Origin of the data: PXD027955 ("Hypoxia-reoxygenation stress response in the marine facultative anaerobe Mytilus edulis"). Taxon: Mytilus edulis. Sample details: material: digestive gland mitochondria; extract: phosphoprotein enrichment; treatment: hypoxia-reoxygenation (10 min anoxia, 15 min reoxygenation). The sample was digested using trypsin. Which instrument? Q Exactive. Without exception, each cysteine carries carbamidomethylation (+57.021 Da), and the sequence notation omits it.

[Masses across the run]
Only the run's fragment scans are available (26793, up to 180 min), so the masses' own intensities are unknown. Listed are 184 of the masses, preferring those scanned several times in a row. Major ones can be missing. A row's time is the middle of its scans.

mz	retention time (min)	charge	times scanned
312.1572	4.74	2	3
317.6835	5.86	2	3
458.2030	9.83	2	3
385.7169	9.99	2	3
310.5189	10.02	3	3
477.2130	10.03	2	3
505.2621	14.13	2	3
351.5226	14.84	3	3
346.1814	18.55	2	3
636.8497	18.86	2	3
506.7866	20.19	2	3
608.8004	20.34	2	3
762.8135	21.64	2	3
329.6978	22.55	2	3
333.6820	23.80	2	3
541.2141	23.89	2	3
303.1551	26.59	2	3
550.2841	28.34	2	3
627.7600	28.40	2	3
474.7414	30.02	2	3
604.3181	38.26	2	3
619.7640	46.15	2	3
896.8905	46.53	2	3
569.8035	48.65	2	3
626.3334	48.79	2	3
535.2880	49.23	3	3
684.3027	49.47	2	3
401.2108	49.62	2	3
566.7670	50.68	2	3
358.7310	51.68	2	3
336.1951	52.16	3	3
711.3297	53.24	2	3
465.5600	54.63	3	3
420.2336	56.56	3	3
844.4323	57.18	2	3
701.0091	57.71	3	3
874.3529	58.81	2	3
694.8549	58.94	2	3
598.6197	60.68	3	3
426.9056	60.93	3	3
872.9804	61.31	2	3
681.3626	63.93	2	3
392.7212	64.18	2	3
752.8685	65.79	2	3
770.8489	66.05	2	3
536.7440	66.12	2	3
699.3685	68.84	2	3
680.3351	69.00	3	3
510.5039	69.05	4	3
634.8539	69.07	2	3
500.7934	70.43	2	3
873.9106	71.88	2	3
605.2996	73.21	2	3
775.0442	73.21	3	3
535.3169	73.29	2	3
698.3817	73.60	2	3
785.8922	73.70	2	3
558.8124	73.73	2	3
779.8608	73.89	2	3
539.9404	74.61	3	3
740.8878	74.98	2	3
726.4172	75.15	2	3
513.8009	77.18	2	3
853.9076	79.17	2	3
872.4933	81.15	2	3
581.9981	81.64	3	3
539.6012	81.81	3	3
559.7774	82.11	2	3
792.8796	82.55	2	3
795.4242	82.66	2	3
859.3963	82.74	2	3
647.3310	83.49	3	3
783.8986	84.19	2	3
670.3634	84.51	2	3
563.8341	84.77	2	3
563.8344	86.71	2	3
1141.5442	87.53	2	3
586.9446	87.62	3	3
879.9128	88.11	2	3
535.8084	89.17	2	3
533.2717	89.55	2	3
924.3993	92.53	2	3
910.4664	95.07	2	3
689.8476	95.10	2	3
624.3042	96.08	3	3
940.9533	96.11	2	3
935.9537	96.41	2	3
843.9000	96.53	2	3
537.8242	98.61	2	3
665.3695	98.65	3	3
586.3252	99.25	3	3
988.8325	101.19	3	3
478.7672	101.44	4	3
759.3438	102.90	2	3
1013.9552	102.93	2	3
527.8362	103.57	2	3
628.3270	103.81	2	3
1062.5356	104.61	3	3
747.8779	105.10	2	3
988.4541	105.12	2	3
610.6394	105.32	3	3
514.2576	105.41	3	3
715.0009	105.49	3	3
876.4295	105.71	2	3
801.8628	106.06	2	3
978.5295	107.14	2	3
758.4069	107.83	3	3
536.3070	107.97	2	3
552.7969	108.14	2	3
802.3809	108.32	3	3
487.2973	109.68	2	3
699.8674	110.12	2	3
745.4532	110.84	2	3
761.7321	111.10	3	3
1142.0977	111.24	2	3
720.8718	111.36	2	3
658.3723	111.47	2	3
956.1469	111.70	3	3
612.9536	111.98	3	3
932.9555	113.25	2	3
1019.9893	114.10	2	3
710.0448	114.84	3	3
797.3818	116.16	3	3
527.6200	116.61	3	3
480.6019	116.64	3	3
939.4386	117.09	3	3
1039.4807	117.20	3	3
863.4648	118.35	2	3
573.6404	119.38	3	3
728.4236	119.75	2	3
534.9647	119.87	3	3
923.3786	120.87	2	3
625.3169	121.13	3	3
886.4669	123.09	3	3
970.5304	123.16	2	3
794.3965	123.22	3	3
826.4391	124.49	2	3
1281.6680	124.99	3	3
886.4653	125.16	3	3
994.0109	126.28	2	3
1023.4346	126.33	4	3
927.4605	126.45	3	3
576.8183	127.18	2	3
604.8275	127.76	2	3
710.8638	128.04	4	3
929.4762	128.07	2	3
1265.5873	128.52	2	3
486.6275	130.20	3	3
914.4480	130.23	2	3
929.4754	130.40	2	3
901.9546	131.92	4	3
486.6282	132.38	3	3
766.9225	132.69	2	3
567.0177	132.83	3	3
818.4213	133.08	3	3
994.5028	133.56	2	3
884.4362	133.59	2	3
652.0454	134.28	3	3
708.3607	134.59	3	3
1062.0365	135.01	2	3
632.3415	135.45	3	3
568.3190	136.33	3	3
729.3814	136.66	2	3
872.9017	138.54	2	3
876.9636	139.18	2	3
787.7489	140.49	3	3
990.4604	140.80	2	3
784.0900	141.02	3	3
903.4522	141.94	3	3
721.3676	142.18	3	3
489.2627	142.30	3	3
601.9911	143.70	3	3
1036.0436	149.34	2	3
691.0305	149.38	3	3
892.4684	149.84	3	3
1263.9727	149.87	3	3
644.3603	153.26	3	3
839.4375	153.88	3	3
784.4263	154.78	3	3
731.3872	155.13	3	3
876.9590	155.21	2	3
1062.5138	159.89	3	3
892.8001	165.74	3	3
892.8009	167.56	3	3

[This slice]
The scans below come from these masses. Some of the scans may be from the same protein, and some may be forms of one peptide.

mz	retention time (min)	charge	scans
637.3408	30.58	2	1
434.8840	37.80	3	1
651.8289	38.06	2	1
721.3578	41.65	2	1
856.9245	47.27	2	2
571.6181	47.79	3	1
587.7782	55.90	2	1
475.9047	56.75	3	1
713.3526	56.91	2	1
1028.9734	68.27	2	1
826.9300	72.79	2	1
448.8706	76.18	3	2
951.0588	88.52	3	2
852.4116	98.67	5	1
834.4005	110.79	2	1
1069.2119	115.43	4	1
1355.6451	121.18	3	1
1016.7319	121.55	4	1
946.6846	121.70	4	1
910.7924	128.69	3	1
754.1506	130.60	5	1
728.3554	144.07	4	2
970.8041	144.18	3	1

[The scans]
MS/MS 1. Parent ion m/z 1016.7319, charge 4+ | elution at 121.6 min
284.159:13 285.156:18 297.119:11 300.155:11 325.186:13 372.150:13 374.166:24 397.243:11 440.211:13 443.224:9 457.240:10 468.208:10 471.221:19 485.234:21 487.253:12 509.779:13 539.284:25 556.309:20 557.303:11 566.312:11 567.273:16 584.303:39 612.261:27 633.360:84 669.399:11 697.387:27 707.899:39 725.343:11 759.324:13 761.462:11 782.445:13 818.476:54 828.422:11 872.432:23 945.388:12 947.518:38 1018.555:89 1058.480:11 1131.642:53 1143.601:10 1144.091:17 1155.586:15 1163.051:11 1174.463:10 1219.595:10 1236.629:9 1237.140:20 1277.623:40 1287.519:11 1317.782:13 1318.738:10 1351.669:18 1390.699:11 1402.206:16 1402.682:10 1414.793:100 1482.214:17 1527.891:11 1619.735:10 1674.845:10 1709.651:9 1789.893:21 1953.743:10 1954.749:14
Annotation: 284.159 is PSV internal, 285.156 is GQV internal, 300.155 is b3, 372.150 is GEGQ internal, 397.243 is IPSV internal, 457.240 is a5, 468.208 is b5-NH3, 485.234 is b5, 487.253 is PFEI internal, 509.779 is y9²⁺, 556.309 is a6, 567.273 is b6-NH3, 584.303 is b6, 633.360 is y5, 697.387 is b7, 707.899 is y13²⁺, 818.476 is y7, 828.422 is b8, 947.518 is y8, 1018.555 is y9, 1131.642 is y10, 1143.601 is y21²⁺, 1236.629 is y22²⁺, 1237.140 is y22²⁺ iso1, 1414.793 is y13
Assignment: IGEGQVIMNCCTGGDWGEEEKADIPSVIAEGKPFEIK
Est. probability: 90%

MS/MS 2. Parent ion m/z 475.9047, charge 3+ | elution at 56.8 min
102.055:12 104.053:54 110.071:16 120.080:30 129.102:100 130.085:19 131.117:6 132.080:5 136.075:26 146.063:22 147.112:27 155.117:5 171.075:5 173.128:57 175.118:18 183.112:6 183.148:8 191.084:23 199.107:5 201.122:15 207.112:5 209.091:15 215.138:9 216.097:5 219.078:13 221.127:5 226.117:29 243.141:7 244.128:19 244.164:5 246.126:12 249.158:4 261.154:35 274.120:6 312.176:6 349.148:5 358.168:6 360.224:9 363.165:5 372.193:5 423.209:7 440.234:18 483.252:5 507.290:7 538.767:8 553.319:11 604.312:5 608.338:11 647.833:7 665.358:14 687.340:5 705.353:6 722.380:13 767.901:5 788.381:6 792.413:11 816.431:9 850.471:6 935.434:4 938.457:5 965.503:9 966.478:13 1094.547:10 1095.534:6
Annotation: 102.055 is immonium E, 104.053 is immonium M, 120.080 is immonium F, 129.102 is y1-H2O, 130.085 is y1-NH3, 147.112 is y1, 191.084 is a2, 219.078 is b2, 244.128 is y2-NH3, 261.154 is y2, 358.168 is DKN internal, 360.224 is y3, 363.165 is NTF internal, 483.252 is y8²⁺, 507.290 is y4, 538.767 is y9-H2O²⁺, 604.312 is y10²⁺, 608.338 is y5, 647.833 is y11²⁺, 705.353 is y6-NH3, 722.380 is y6, 850.471 is y7, 965.503 is y8, 1094.547 is y9
Assignment: MSLEDKNTFVNK
Est. probability: 99%

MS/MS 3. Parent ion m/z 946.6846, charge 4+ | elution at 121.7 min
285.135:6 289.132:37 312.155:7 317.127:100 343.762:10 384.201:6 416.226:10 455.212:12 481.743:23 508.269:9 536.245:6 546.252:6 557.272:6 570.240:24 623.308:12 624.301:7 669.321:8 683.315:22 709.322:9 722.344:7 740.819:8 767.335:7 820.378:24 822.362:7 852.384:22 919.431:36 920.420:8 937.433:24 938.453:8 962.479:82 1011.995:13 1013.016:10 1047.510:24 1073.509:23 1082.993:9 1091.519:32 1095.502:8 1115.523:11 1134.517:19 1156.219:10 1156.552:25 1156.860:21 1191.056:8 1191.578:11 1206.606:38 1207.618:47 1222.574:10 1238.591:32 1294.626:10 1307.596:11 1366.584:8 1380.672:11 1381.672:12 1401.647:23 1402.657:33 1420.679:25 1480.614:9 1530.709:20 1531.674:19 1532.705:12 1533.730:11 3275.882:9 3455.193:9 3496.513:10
Annotation: 285.135 is HF internal, 289.132 is a3, 312.155 is y5²⁺, 317.127 is b3, 384.201 is FHV internal, 455.212 is b12³⁺, 481.743 is y8²⁺, 508.269 is y4, 536.245 is PDVSH internal, 570.240 is PLEDD internal, 623.308 is y5, 683.315 is PDVSHF internal, 852.384 is b8, 962.479 is y8, 1073.509 is y9-H2O, 1091.519 is y9, 1115.523 is y18-H2O²⁺, 1191.056 is b21²⁺, 1238.591 is y10, 1401.647 is y11, 1402.657 is b13-H2O, 1530.709 is y12
Assignment: CGVPDVSHFHVQGNM(ox)DIKDVEYFEPLEDDFVK via the M+2 peak
Est. probability: 70%
Next best: CGVPDVSHFHVQGN(deam)M(ox)DIKDVEYFEPLEDDFVK via the M+1 peak, 10%
The extra dalton could be deamidation or an isotope peak.

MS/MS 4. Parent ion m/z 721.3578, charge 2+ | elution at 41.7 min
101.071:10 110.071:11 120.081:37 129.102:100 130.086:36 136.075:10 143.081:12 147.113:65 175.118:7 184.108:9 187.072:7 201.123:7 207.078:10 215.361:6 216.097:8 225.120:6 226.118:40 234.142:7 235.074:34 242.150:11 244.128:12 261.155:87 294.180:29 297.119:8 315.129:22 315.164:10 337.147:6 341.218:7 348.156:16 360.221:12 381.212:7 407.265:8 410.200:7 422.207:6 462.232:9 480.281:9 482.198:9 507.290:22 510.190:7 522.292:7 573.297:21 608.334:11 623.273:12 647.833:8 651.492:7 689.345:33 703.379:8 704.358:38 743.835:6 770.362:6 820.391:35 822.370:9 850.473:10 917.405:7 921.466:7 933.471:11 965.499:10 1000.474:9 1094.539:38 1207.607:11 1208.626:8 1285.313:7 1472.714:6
Relative to scan 2, the neutral mass is about 16.01 Da heavier. Shared peaks include scan 2's y2, y3, y4, y5, y7, y8, y9 and y11²⁺.
Annotation: 120.081 is immonium F, 129.102 is y1-H2O, 130.086 is y1-NH3, 147.113 is y1, 207.078 is a2, 235.074 is b2, 244.128 is y2-NH3, 261.155 is y2, 348.156 is b3, 360.221 is y3, 462.232 is NTFV internal, 507.290 is y4, 608.334 is y5, 647.833 is y11²⁺, 689.345 is parent-CH4SO²⁺, 770.362 is b7-CH4SO, 850.473 is y7, 917.405 is b8-H2O, 965.499 is y8, 1094.539 is y9
Assignment: M(ox)SLEDKNTFVNK
Est. probability: 90%

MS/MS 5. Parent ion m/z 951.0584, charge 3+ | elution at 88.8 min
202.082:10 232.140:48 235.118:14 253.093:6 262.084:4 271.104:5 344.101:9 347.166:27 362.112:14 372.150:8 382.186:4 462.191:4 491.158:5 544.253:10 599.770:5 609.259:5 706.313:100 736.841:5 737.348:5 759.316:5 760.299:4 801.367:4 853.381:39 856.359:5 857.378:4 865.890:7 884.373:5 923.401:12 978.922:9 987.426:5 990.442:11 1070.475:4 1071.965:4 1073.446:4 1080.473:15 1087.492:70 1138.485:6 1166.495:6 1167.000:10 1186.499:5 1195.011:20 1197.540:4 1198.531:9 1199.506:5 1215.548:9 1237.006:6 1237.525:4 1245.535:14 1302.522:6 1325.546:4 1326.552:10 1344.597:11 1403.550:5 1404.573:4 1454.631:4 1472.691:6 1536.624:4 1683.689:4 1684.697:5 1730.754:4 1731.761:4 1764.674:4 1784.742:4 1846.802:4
Annotation: 202.082 is b2, 232.140 is y2, 235.118 is PH internal, 262.084 is CT internal, 344.101 is b3-H2O, 347.166 is y3, 362.112 is b3, 382.186 is PHF internal, 462.191 is y4, 544.253 is y9²⁺, 599.770 is y10-NH3²⁺, 609.259 is y5, 706.313 is y6, 736.841 is y12²⁺, 737.348 is y12²⁺ iso1, 801.367 is y13²⁺, 853.381 is y7, 857.378 is y14-NH3²⁺, 865.890 is y14²⁺, 923.401 is y15²⁺, 978.922 is y16-NH3²⁺, 987.426 is y16²⁺, 990.442 is y8, 1070.475 is y9-NH3, 1071.965 is y17-NH3²⁺, 1080.473 is y17²⁺, 1087.492 is y9, 1166.495 is y19²⁺, 1167.000 is y19²⁺ iso1, 1195.011 is y20²⁺, 1197.540 is y10-H2O, 1198.531 is y10-NH3, 1215.548 is y10, 1237.006 is y21-NH3²⁺, 1245.535 is y21²⁺, 1325.546 is y22²⁺, 1344.597 is y11, 1472.691 is y12, 1730.754 is y14, 1731.761 is y14 iso1, 1764.674 is b15
Assignment: NSCTGGDWQDEEKEQPHFPFDDGR
Est. probability: 99%

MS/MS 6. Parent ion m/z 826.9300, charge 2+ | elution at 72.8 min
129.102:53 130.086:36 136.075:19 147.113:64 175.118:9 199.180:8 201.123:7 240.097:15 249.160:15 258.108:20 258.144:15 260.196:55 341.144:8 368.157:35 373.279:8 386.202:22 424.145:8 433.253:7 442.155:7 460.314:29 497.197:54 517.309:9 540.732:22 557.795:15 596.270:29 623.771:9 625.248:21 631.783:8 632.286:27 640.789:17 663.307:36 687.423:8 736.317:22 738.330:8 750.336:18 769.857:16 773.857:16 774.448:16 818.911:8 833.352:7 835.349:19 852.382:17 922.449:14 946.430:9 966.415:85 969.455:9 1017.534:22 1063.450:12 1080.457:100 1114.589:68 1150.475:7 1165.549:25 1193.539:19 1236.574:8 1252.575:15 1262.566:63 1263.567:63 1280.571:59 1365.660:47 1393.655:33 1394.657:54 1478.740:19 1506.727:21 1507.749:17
Annotation: 129.102 is y1-H2O, 130.086 is y1-NH3, 136.075 is immonium Y, 147.113 is y1, 201.123 is IS internal, 249.160 is a2, 260.196 is y2, 373.279 is y3, 433.253 is b3, 460.314 is y4, 540.732 is b9²⁺, 631.783 is b11-H2O²⁺, 640.789 is b11²⁺, 663.307 is b5, 750.336 is b6, 966.415 is b8, 1080.457 is b9, 1165.549 is a10, 1193.539 is b10, 1252.575 is a11, 1262.566 is b11-H2O, 1263.567 is b11-H2O iso1, 1280.571 is b11, 1365.660 is a12, 1393.655 is b12, 1394.657 is b12 iso1, 1478.740 is a13, 1506.727 is b13
Assignment: IYRDDSTDNISILK
Est. probability: 99%

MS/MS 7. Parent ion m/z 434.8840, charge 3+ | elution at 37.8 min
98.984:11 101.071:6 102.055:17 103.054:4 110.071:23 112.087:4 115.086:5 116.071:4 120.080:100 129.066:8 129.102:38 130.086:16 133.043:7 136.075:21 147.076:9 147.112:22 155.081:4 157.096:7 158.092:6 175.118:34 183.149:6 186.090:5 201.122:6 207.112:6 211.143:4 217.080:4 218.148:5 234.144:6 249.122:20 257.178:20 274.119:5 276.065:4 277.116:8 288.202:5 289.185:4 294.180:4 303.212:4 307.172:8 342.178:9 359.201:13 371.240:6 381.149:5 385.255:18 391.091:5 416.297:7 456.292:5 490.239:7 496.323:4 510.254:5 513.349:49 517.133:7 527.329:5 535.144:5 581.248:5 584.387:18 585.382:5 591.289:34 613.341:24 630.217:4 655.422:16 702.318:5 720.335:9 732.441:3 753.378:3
Annotation: 112.087 is immonium R-NH3, 129.102 is y1-H2O, 130.086 is y1-NH3, 133.043 is a1, 147.112 is y1, 257.178 is y4²⁺, 276.065 is b2, 303.212 is y2, 391.091 is b3, 416.297 is y3, 496.323 is y4-NH3, 513.349 is y4, 517.133 is b5-H2O, 535.144 is b5, 584.387 is y5, 630.217 is b6-H2O, 655.422 is y6
Assignment: CDDGSLAAPIRK
Est. probability: 90%

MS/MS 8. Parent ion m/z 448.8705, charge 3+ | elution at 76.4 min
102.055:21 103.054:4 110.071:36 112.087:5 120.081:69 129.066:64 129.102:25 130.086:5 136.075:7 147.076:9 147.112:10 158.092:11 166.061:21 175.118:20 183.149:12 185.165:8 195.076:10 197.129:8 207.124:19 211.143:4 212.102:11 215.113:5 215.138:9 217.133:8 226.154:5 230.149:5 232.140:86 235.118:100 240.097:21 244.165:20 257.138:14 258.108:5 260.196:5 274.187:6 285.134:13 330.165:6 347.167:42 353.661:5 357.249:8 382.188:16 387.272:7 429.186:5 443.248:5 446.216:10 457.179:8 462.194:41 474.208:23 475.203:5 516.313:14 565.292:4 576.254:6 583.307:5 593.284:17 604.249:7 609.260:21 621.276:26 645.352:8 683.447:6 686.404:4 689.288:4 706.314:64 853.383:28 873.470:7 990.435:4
Compared with scan 5, this peptide measures about 1506.56 Da lighter. Shared peaks include that scan's y2, y3, y4, y5, y6, y7 and y8. Shifted by that mass: scan 5's b15 to 258.108 (b2 here).
Annotation: 102.055 is a1, 110.071 is immonium H, 112.087 is immonium R-NH3, 120.081 is immonium F, 158.092 is y1-NH3, 175.118 is y1, 207.124 is PH-CO internal, 215.113 is y2-NH3, 232.140 is y2, 235.118 is PH internal, 240.097 is b2-H2O, 257.138 is HF-CO internal, 258.108 is b2, 285.134 is HF internal, 347.167 is y3, 353.661 is y6²⁺, 382.188 is PHF internal, 462.194 is y4, 474.208 is b4-H2O, 609.260 is y5, 621.276 is b5-H2O, 689.288 is y6-NH3, 706.314 is y6, 853.383 is y7, 990.435 is y8
Assignment: EQPHFPFDDGR
Est. probability: 99%

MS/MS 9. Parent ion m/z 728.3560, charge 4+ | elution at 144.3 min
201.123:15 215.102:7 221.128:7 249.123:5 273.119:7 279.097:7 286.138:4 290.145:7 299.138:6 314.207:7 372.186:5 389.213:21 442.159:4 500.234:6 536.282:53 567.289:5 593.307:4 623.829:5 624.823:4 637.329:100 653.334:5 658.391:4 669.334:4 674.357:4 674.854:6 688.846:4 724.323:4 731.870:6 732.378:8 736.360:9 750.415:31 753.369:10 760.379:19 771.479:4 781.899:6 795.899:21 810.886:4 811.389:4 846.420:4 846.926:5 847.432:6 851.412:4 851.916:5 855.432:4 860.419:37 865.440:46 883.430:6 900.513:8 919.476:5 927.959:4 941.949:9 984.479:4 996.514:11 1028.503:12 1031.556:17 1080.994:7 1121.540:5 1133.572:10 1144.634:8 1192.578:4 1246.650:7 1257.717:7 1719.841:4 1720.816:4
Annotation: 215.102 is b2, 221.128 is TF-CO internal, 249.123 is TF internal, 273.119 is y2-NH3, 279.097 is YD internal, 286.138 is DLG internal, 290.145 is y2, 372.186 is y3-NH3, 389.213 is y3, 442.159 is YYD internal, 500.234 is b5, 536.282 is y4, 567.289 is b10²⁺, 623.829 is b11²⁺, 637.329 is y5, 674.357 is b12²⁺, 674.854 is b12²⁺ iso1, 731.870 is b13²⁺, 736.360 is b7, 750.415 is y6, 760.379 is b14²⁺, 795.899 is b15²⁺, 847.432 is y7-H2O, 851.412 is b16-H2O²⁺, 851.916 is b16-H2O²⁺ iso1, 855.432 is a8, 860.419 is b16²⁺, 865.440 is y7, 883.430 is b8, 941.949 is b17²⁺, 996.514 is b9, 1028.503 is y8, 1080.994 is b19²⁺, 1133.572 is b10, 1246.650 is b11, 1719.841 is b16
Assignment: VDLGDVHFLHLTDGAEYYDITFVDR
Est. probability: 99%

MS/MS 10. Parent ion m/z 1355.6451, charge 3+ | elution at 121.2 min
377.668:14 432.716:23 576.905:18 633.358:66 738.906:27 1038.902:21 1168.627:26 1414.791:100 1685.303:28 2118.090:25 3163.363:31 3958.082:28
Annotation: 633.358 is y5, 1414.791 is y13
Assignment: IGEGQVIMNCCTGGDWGEEEKADIPSVIAEGKPFEIK via the M+1 peak
Est. probability: 55%

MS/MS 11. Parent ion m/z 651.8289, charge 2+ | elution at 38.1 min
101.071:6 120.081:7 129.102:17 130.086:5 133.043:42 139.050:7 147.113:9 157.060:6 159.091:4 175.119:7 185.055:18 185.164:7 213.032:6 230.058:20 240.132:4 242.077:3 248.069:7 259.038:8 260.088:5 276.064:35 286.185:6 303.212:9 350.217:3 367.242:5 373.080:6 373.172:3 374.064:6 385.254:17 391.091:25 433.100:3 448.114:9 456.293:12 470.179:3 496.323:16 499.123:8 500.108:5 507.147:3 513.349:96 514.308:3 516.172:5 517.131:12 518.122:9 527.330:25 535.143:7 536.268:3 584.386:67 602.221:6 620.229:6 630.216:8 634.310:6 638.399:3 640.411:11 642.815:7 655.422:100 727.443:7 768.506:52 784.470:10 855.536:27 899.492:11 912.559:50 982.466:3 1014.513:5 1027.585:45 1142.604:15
The same neutral mass as scan 7, at another charge and at about the same time. Shared peaks include that scan's b2, b3, b5, y1, y2, y4, y5 and y6.
Annotation: 129.102 is y1-H2O, 130.086 is y1-NH3, 133.043 is a1, 147.113 is y1, 240.132 is AAP internal, 242.077 is DGS-H2O internal, 248.069 is a2, 260.088 is DGS internal, 276.064 is b2, 286.185 is y2-NH3, 303.212 is y2, 367.242 is PIR internal, 373.080 is b3-H2O, 373.172 is DGSL internal, 391.091 is b3, 448.114 is b4, 496.323 is y4-NH3, 507.147 is a5, 513.349 is y4, 517.131 is b5-H2O, 535.143 is b5, 584.386 is y5, 630.216 is b6-H2O, 638.399 is y6-NH3, 642.815 is parent-H2O²⁺, 655.422 is y6, 768.506 is y7, 855.536 is y8, 912.559 is y9, 1027.585 is y10, 1142.604 is y11
Assignment: CDDGSLAAPIRK
Est. probability: 99%

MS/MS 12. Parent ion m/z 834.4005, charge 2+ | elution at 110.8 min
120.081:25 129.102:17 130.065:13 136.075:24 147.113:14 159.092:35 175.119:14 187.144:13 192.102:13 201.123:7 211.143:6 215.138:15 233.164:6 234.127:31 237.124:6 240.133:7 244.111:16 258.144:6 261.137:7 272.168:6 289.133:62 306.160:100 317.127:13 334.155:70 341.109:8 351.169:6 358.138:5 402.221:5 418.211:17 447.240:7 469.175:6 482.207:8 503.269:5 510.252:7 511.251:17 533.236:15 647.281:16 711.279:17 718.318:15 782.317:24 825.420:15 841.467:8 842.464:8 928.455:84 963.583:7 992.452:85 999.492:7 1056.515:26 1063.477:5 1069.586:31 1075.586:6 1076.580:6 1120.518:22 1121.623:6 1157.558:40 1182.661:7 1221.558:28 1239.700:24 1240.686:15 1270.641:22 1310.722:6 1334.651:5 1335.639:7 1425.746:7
Annotation: 120.081 is immonium F, 129.102 is y1-H2O, 147.113 is y1, 159.092 is immonium W, 306.160 is a2, 334.155 is b2, 351.169 is y3, 418.211 is y4-CH4SO, 447.240 is b3, 482.207 is y4, 511.251 is PLAND internal, 533.236 is y5-CH4SO, 647.281 is y6-CH4SO, 711.279 is y6, 718.318 is y7-CH4SO, 782.317 is y7, 928.455 is y9-CH4SO, 992.452 is y9, 999.492 is y10-CH4SO, 1056.515 is y11-CH4SO, 1120.518 is y11, 1157.558 is y12-CH4SO, 1221.558 is y12, 1270.641 is y13-CH4SO, 1334.651 is y13
Assignment: WFITGAPLANDMGM(ox)K
Est. probability: 95%

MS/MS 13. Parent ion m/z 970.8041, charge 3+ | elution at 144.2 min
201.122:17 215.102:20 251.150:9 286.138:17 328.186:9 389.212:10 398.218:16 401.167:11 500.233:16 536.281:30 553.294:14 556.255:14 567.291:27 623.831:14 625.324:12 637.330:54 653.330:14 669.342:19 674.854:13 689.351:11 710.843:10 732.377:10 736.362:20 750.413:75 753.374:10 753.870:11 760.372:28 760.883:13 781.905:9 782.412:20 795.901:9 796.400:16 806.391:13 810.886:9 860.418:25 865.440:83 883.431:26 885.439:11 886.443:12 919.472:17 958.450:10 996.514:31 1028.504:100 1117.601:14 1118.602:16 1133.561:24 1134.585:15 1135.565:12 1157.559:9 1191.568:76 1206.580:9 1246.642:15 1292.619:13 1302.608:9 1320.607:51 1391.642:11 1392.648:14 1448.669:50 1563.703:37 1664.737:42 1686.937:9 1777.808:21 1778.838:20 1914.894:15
Same neutral mass as scan 9, in a different charge state and at about the same time. The peaks in common include scan 9's b15²⁺, b16²⁺, y3, y4, y5, y6, y7 and y8.
Annotation: 215.102 is b2, 251.150 is LH internal, 286.138 is DLG internal, 328.186 is b3, 389.212 is y3, 398.218 is HFL internal, 401.167 is DLGD internal, 500.233 is b5, 536.281 is y4, 567.291 is b10²⁺, 623.831 is b11²⁺, 637.330 is y5, 736.362 is b7, 750.413 is y6, 760.372 is b14²⁺, 795.901 is b15²⁺, 796.400 is b15²⁺ iso1, 860.418 is b16²⁺, 865.440 is y7, 883.431 is b8, 996.514 is b9, 1028.504 is y8, 1133.561 is b10, 1191.568 is y9, 1246.642 is b11, 1302.608 is y10-H2O, 1320.607 is y10, 1391.642 is y11, 1392.648 is y11 iso1, 1448.669 is y12, 1563.703 is y13, 1664.737 is y14, 1777.808 is y15, 1914.894 is y16
Assignment: VDLGDVHFLHLTDGAEYYDITFVDR
Est. probability: 99%

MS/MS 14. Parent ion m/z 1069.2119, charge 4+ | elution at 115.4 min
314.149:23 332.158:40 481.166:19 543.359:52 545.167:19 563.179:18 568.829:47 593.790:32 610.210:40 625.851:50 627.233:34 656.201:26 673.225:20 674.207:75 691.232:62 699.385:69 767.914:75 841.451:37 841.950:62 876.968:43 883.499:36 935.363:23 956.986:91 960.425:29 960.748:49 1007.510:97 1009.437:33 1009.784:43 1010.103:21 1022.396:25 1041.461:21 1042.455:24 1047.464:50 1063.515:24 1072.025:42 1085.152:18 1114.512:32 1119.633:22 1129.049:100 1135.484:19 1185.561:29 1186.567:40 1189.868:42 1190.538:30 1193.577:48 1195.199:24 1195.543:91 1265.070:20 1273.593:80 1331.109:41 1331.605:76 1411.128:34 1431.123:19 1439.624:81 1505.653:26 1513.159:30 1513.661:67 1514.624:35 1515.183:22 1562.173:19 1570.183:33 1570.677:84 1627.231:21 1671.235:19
Annotation: 314.149 is PFS-H2O internal, 332.158 is PFS internal, 543.359 is y5, 545.167 is b6-NH3, 568.829 is y10²⁺, 625.851 is y11²⁺, 627.233 is b7-CH4SO, 673.225 is b7-H2O, 674.207 is b7-NH3, 691.232 is b7, 699.385 is y12²⁺, 767.914 is y13²⁺, 841.451 is y14²⁺, 841.950 is y14²⁺ iso1, 876.968 is y15²⁺, 883.499 is y8, 935.363 is b9, 956.986 is y16²⁺, 1007.510 is y17²⁺, 1022.396 is b10, 1063.515 is y18-NH3²⁺, 1072.025 is y18²⁺, 1119.633 is y10-NH3, 1129.049 is y19²⁺, 1135.484 is b11, 1193.577 is y20²⁺, 1195.199 is y30³⁺, 1195.543 is y30³⁺ iso1, 1265.070 is y21-NH3²⁺, 1273.593 is y21²⁺, 1331.109 is y22²⁺, 1331.605 is y22²⁺ iso1, 1411.128 is y23²⁺, 1431.123 is y24-NH3²⁺, 1439.624 is y24²⁺, 1513.159 is y25²⁺, 1513.661 is y25²⁺ iso1, 1570.183 is y26²⁺, 1570.677 is y26²⁺ iso1
Assignment: GAGM(ox)DNEPFSINFGCDCENETCAFHFNPRPNEGVVIR
Est. probability: 99%

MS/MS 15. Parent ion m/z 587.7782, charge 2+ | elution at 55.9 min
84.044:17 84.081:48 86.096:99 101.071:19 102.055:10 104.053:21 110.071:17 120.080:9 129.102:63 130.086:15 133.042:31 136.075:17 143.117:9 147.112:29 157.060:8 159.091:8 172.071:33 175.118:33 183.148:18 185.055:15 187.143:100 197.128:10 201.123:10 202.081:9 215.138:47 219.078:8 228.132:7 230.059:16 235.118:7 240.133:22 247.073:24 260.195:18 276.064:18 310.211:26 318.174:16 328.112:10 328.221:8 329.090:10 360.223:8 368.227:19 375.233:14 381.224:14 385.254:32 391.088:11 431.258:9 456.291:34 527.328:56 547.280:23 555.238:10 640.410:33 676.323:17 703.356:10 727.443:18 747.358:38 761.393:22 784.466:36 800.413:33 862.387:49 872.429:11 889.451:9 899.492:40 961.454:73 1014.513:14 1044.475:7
Against scan 7, this peptide measures about 128.09 Da lighter. Shared peaks include scan 7's b2 and b3. Shifted by that mass: that scan's y2 to 175.118 (y1 here), y4 to 385.254 (y3 here), y5 to 456.291 (y4 here), y6 to 527.328 (y5 here).
Annotation: 86.096 is immonium L/I, 133.042 is a1, 175.118 is y1, 240.133 is AAP internal, 276.064 is b2, 368.227 is y3-NH3, 385.254 is y3, 391.088 is b3, 456.291 is y4, 527.328 is y5, 640.410 is y6, 727.443 is y7, 784.466 is y8, 899.492 is y9, 1014.513 is y10
Assignment: CDDGSLAAPIR
Est. probability: 99%
Likely interfering peptide: TIVDAEGDVTR [z=2] - 215.138 is b2, 375.233 is y3, 547.280 is y5, 676.323 is y6, 747.358 is y7, 862.387 is y8, 961.454 is y9

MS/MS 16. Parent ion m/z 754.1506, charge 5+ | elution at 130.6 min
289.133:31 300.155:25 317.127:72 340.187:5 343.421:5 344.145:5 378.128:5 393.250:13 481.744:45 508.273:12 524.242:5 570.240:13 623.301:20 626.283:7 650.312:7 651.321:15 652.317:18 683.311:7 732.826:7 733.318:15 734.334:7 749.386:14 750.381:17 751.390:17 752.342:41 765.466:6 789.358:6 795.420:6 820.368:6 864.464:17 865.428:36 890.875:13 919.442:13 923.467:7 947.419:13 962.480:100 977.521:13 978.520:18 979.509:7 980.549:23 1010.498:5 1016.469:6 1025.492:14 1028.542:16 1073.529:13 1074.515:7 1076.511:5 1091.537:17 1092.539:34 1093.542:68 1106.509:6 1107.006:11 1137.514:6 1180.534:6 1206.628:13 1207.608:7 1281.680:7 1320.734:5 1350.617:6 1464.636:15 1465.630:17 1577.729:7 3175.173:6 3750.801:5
Annotation: 289.133 is a3, 317.127 is b3, 340.187 is EPL internal, 344.145 is DVE internal, 378.128 is DDF internal, 393.250 is y3, 481.744 is y8²⁺, 508.273 is y4, 570.240 is PLEDD internal, 623.301 is y5, 683.311 is PDVSHF internal, 734.334 is y6-H2O, 752.342 is y6, 865.428 is y7, 890.875 is b16²⁺, 947.419 is b17²⁺, 962.480 is y8
Assignment: CGVPDVSHFHVQGNMDIKDVEYFEPLEDDFVK via the M+1 peak
Est. probability: 90%

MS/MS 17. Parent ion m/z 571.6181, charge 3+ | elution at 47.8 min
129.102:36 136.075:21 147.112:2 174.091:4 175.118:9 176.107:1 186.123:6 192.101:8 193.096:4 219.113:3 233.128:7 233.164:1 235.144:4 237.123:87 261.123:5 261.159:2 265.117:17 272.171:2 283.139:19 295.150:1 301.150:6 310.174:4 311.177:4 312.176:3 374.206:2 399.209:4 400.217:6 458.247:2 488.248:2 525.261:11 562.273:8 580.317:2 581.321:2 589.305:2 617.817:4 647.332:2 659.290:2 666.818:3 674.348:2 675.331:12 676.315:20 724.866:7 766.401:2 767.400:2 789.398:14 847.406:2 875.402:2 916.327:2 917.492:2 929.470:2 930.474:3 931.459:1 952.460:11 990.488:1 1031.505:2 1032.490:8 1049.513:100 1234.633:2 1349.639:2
Annotation: 136.075 is immonium Y, 175.118 is y1, 186.123 is GK internal, 233.128 is PY-CO internal, 237.123 is a2, 261.123 is PY internal, 265.117 is b2, 295.150 is y2-NH3, 301.150 is N(deam)GK internal, 312.176 is y2, 374.206 is PYI internal, 399.209 is y3, 400.217 is VN(deam)GK internal, 488.248 is PYIN internal, 525.261 is y8²⁺, 562.273 is y4, 589.305 is y9²⁺, 617.817 is y10²⁺, 659.290 is y5-NH3, 666.818 is y11-NH3²⁺, 675.331 is y11²⁺, 676.315 is y5, 724.866 is y12²⁺, 789.398 is y6, 952.460 is y7, 1031.505 is y8-H2O, 1032.490 is y8-NH3, 1049.513 is y8, 1234.633 is y10
Assignment: TYVN(deam)GKPYINYSHR
Est. probability: 99%

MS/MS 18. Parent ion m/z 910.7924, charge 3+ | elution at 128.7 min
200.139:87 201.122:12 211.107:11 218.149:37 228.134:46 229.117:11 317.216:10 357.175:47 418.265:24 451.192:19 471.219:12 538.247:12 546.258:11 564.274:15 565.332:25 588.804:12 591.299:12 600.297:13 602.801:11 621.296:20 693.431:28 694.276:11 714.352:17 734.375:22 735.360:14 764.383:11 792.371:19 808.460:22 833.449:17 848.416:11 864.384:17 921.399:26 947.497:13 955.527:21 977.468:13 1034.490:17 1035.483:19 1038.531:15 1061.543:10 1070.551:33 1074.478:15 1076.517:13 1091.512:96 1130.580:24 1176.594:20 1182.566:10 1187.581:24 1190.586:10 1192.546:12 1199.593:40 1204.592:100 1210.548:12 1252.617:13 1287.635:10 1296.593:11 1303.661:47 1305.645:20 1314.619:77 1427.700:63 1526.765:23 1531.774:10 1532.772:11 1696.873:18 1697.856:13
Annotation: 200.139 is a2, 201.122 is y2-NH3, 211.107 is b2-NH3, 218.149 is y2, 228.134 is b2, 229.117 is LD internal, 317.216 is y3, 357.175 is b3, 418.265 is y4, 451.192 is PSHE internal, 471.219 is b4, 546.258 is b10²⁺, 564.274 is PSHEL internal, 565.332 is y5, 591.299 is y10-H2O²⁺, 600.297 is y10²⁺, 602.801 is b11²⁺, 621.296 is PSHELG internal, 693.431 is y6, 714.352 is y12²⁺, 792.371 is b7, 808.460 is y7, 921.399 is b8, 955.527 is y8, 1034.490 is b9, 1038.531 is y18²⁺, 1070.551 is y9, 1074.478 is b10-NH3, 1091.512 is b10, 1130.580 is y20²⁺, 1176.594 is a11, 1182.566 is y10-NH3, 1187.581 is y21²⁺, 1199.593 is y10, 1204.592 is b11, 1296.593 is y11-H2O, 1303.661 is b12, 1314.619 is y11, 1427.700 is y12, 1526.765 is y13, 1531.774 is b14, 1532.772 is b14 iso1, 1696.873 is y15
Assignment: NLENPSHELGLVLDEDFDKFTVAK
Est. probability: 99%

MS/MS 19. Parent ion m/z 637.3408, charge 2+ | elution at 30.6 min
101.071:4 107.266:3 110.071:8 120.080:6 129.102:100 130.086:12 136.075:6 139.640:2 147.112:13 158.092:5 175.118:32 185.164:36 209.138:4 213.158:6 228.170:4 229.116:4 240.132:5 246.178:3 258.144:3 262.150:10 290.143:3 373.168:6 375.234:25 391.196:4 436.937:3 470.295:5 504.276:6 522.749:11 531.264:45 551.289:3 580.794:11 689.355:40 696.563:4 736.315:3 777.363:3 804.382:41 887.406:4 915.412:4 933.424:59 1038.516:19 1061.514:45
Annotation: 101.071 is immonium Q, 158.092 is y1-NH3, 175.118 is y1, 185.164 is a2, 213.158 is b2, 228.170 is VK internal, 240.132 is KE-H2O internal, 258.144 is KE internal, 290.143 is y2, 373.168 is KED internal, 391.196 is y3, 470.295 is b4, 504.276 is y4, 522.749 is y9-NH3²⁺, 531.264 is y9²⁺, 580.794 is y10²⁺, 689.355 is y6, 804.382 is y7, 915.412 is y8-H2O, 933.424 is y8, 1061.514 is y9
Assignment: LVKEDGQLTDR
Est. probability: 99%

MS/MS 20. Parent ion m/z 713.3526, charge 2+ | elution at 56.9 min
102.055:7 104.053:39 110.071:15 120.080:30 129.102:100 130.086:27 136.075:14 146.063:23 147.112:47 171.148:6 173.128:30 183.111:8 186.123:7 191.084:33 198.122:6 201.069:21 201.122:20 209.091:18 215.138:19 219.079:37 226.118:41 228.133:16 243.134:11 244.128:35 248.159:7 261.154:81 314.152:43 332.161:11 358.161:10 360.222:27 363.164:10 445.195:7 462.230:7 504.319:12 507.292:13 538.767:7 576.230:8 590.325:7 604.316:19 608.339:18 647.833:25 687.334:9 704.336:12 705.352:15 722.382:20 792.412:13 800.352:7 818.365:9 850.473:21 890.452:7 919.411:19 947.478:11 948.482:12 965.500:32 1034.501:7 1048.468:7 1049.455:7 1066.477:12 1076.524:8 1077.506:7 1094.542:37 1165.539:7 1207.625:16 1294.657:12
The same neutral mass as scan 2, at another charge and at about the same time. Shared peaks include that scan's y4, y5, y6, y7, y8, y9, y10²⁺ and y11²⁺.
Annotation: 102.055 is immonium E, 104.053 is immonium M, 120.080 is immonium F, 129.102 is y1-H2O, 130.086 is y1-NH3, 147.112 is y1, 173.128 is SL-CO internal, 183.111 is SL-H2O internal, 191.084 is a2, 201.069 is b2-H2O, 201.122 is SL internal, 215.138 is LE-CO internal, 219.079 is b2, 243.134 is LE internal, 244.128 is y2-NH3, 261.154 is y2, 314.152 is b3-H2O, 332.161 is b3, 358.161 is LED internal, 360.222 is y3, 363.164 is NTF internal, 462.230 is NTFV internal, 507.292 is y4, 538.767 is y9-H2O²⁺, 576.230 is b5, 590.325 is y5-H2O, 604.316 is y10²⁺, 608.339 is y5, 647.833 is y11²⁺, 705.352 is y6-NH3, 722.382 is y6, 800.352 is b7-H2O, 818.365 is b7, 850.473 is y7, 919.411 is b8, 948.482 is y8-NH3, 965.500 is y8, 1048.468 is b9-H2O, 1049.455 is b9-NH3, 1066.477 is b9, 1076.524 is y9-H2O, 1077.506 is y9-NH3, 1094.542 is y9, 1207.625 is y10, 1294.657 is y11
Assignment: MSLEDKNTFVNK
Est. probability: 99%

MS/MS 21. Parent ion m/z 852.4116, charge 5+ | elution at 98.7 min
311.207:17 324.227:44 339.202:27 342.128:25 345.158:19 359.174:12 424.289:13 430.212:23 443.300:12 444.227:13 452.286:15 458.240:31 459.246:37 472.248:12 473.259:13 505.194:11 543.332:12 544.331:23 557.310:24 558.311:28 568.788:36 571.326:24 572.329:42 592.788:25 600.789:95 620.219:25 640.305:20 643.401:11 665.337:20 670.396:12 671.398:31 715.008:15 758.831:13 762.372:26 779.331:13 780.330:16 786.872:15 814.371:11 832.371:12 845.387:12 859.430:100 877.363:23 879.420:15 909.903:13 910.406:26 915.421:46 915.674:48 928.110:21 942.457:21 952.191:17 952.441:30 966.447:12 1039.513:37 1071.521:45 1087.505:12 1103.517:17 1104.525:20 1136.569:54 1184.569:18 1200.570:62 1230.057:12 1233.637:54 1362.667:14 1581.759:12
Annotation: 311.207 is a4, 324.227 is PII internal, 339.202 is b4, 342.128 is PDE internal, 424.289 is a5, 452.286 is b5, 505.194 is PDEY internal, 568.788 is y10-CH4SO²⁺, 600.789 is y10²⁺, 620.219 is PDEYD internal, 640.305 is PNDANK internal, 762.372 is y6, 859.430 is y7, 909.903 is y15²⁺, 910.406 is y15²⁺ iso1, 966.447 is y16²⁺, 1039.513 is y9-CH4SO, 1071.521 is y18²⁺, 1103.517 is y9, 1104.525 is y9 iso1, 1136.569 is y10-CH4SO, 1200.570 is y10
Assignment: GAPIIFPDEYDEKPNDANKPLIMDDEKPPM(ox)PPPEYTR via the M+2 peak
Est. probability: 75%
Next best: GAPIIFPDEYDEKPN(deam)DANKPLIMDDEKPPM(ox)PPPEYTR via the M+1 peak, 5%; GAPIIFPDEYDEKPNDAN(deam)KPLIMDDEKPPM(ox)PPPEYTR via the M+1 peak, 5%
The extra dalton could be deamidation or an isotope peak.

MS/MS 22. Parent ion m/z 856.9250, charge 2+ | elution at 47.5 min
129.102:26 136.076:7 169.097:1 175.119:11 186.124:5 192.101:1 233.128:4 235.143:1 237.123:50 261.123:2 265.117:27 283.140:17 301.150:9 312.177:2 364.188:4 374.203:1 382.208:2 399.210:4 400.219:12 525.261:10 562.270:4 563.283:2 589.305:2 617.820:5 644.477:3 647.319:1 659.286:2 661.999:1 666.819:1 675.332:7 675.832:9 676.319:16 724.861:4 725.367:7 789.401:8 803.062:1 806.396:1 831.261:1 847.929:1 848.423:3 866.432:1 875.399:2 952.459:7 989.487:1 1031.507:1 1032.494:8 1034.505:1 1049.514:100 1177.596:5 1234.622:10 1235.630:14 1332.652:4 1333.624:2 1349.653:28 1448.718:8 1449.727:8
Same neutral mass as scan 17, in a different charge state and at about the same time. Shared peaks include scan 17's y7, y8, y8²⁺, y9²⁺, y10, y10²⁺, y11²⁺ and y12²⁺.
Annotation: 136.076 is immonium Y, 175.119 is y1, 186.124 is GK internal, 233.128 is PY-CO internal, 237.123 is a2, 261.123 is PY internal, 265.117 is b2, 301.150 is N(deam)GK internal, 312.177 is y2, 364.188 is b3, 374.203 is PYI internal, 399.210 is y3, 400.219 is VN(deam)GK internal, 525.261 is y8²⁺, 562.270 is y4, 589.305 is y9²⁺, 617.820 is y10²⁺, 659.286 is y5-NH3, 666.819 is y11-NH3²⁺, 675.332 is y11²⁺, 675.832 is y11²⁺ iso1, 676.319 is y5, 724.861 is y12²⁺, 789.401 is y6, 806.396 is y13²⁺, 847.929 is parent-H2O²⁺, 952.459 is y7, 1031.507 is y8-H2O, 1032.494 is y8-NH3, 1049.514 is y8, 1177.596 is y9, 1234.622 is y10, 1235.630 is y10 iso1, 1349.653 is y11, 1448.718 is y12, 1449.727 is y12 iso1
Assignment: TYVN(deam)GKPYINYSHR
Est. probability: 99%

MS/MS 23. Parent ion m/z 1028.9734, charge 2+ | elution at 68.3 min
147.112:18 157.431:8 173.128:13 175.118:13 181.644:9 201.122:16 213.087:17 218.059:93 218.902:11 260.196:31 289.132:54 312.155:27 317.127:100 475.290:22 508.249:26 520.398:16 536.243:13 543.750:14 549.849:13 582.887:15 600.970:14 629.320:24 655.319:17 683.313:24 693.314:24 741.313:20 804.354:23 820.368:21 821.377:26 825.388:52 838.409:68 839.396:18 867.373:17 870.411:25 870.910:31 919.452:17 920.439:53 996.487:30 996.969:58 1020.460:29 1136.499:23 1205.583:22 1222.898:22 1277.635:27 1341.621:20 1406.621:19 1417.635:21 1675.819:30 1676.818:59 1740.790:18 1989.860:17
Annotation: 147.112 is y1, 218.059 is b2, 260.196 is y2, 289.132 is a3, 312.155 is VPD internal, 317.127 is b3, 536.243 is PDVSH internal, 629.320 is y6-CH4SO, 683.313 is PDVSHF internal, 693.314 is y6, 804.354 is y7-NH3, 821.377 is y7, 838.409 is y15-CH4SO²⁺, 870.411 is y15²⁺, 870.910 is y15²⁺ iso1, 920.439 is y8, 1136.499 is b10, 1277.635 is y11-CH4SO, 1341.621 is y11, 1675.819 is y15-CH4SO, 1676.818 is y15-CH4SO iso1
Assignment: CGVPDVSHFHVQGNM(ox)DIK via the M+1 peak
Est. probability: 90%

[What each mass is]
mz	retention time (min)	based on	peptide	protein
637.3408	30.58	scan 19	LVKEDGQLTDR	Dystroglycan 1 (A0A8S3T149)
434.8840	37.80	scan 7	CDDGSLAAPIRK	Dystroglycan 1 (A0A8S3T149)
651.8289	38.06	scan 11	CDDGSLAAPIRK	Dystroglycan 1 (A0A8S3T149)
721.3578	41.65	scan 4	M(ox)SLEDKNTFVNK	Dystroglycan 1 (A0A8S3T149)
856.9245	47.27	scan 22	TYVN(deam)GKPYINYSHR	Galectin domain-containing protein (A0A8S3VNS3)
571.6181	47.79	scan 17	TYVN(deam)GKPYINYSHR	Galectin domain-containing protein (A0A8S3VNS3)
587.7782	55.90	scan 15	CDDGSLAAPIR	Dystroglycan 1 (A0A8S3T149)
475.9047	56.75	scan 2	MSLEDKNTFVNK	Dystroglycan 1 (A0A8S3T149)
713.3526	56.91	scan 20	MSLEDKNTFVNK	Dystroglycan 1 (A0A8S3T149)
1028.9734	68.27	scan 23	CGVPDVSHFHVQGNM(ox)DIK via the M+1 peak	Galectin domain-containing protein (A0A8S3VNS3)
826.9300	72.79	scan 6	IYRDDSTDNISILK	Dystroglycan 1 (A0A8S3T149)
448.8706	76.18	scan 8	EQPHFPFDDGR	Galectin domain-containing protein (A0A8S3VNS3)
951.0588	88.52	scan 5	NSCTGGDWQDEEKEQPHFPFDDGR	Galectin domain-containing protein (A0A8S3VNS3)
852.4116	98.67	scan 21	GAPIIFPDEYDEKPNDANKPLIMDDEKPPM(ox)PPPEYTR via the M+2 peak (uncertain)	Dystroglycan 1 (A0A8S3T149)
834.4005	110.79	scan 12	WFITGAPLANDMGM(ox)K	Dystroglycan 1 (A0A8S3T149)
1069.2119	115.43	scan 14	GAGM(ox)DNEPFSINFGCDCENETCAFHFNPRPNEGVVIR	Galectin domain-containing protein (A0A8S3VNS3)
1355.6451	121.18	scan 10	IGEGQVIMNCCTGGDWGEEEKADIPSVIAEGKPFEIK via the M+1 peak (uncertain)	a variant or close relative of Galectin domain-containing protein (A0A8S3VNS3), if the peptide is right
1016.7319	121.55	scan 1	IGEGQVIMNCCTGGDWGEEEKADIPSVIAEGKPFEIK	a variant or close relative of Galectin domain-containing protein (A0A8S3VNS3)
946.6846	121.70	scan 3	CGVPDVSHFHVQGNM(ox)DIKDVEYFEPLEDDFVK via the M+2 peak (uncertain)	Galectin domain-containing protein (A0A8S3VNS3)
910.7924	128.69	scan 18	NLENPSHELGLVLDEDFDKFTVAK	Dystroglycan 1 (A0A8S3T149)
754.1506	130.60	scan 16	CGVPDVSHFHVQGNMDIKDVEYFEPLEDDFVK via the M+1 peak	Galectin domain-containing protein (A0A8S3VNS3)
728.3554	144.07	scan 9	VDLGDVHFLHLTDGAEYYDITFVDR	Galectin domain-containing protein (A0A8S3VNS3)
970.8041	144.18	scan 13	VDLGDVHFLHLTDGAEYYDITFVDR	Galectin domain-containing protein (A0A8S3VNS3)

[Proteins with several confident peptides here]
- Scans 1, 3, 5, 8, 9, 13, 14, 16, 17, 22 and 23: 8 peptides of Galectin domain-containing protein (MEDL_66897, A0A8S3VNS3) or of its close relatives. Scan 10 may belong here too.
- Scans 2, 4, 6, 7, 11, 12, 15, 18, 19, 20 and 21: 8 peptides of Dystroglycan 1 (MEDL_35925, A0A8S3T149). These scans cover residues 449-460, 521-535, 566-589, 600-613, 645-655 and 759-807 of its 869 residues.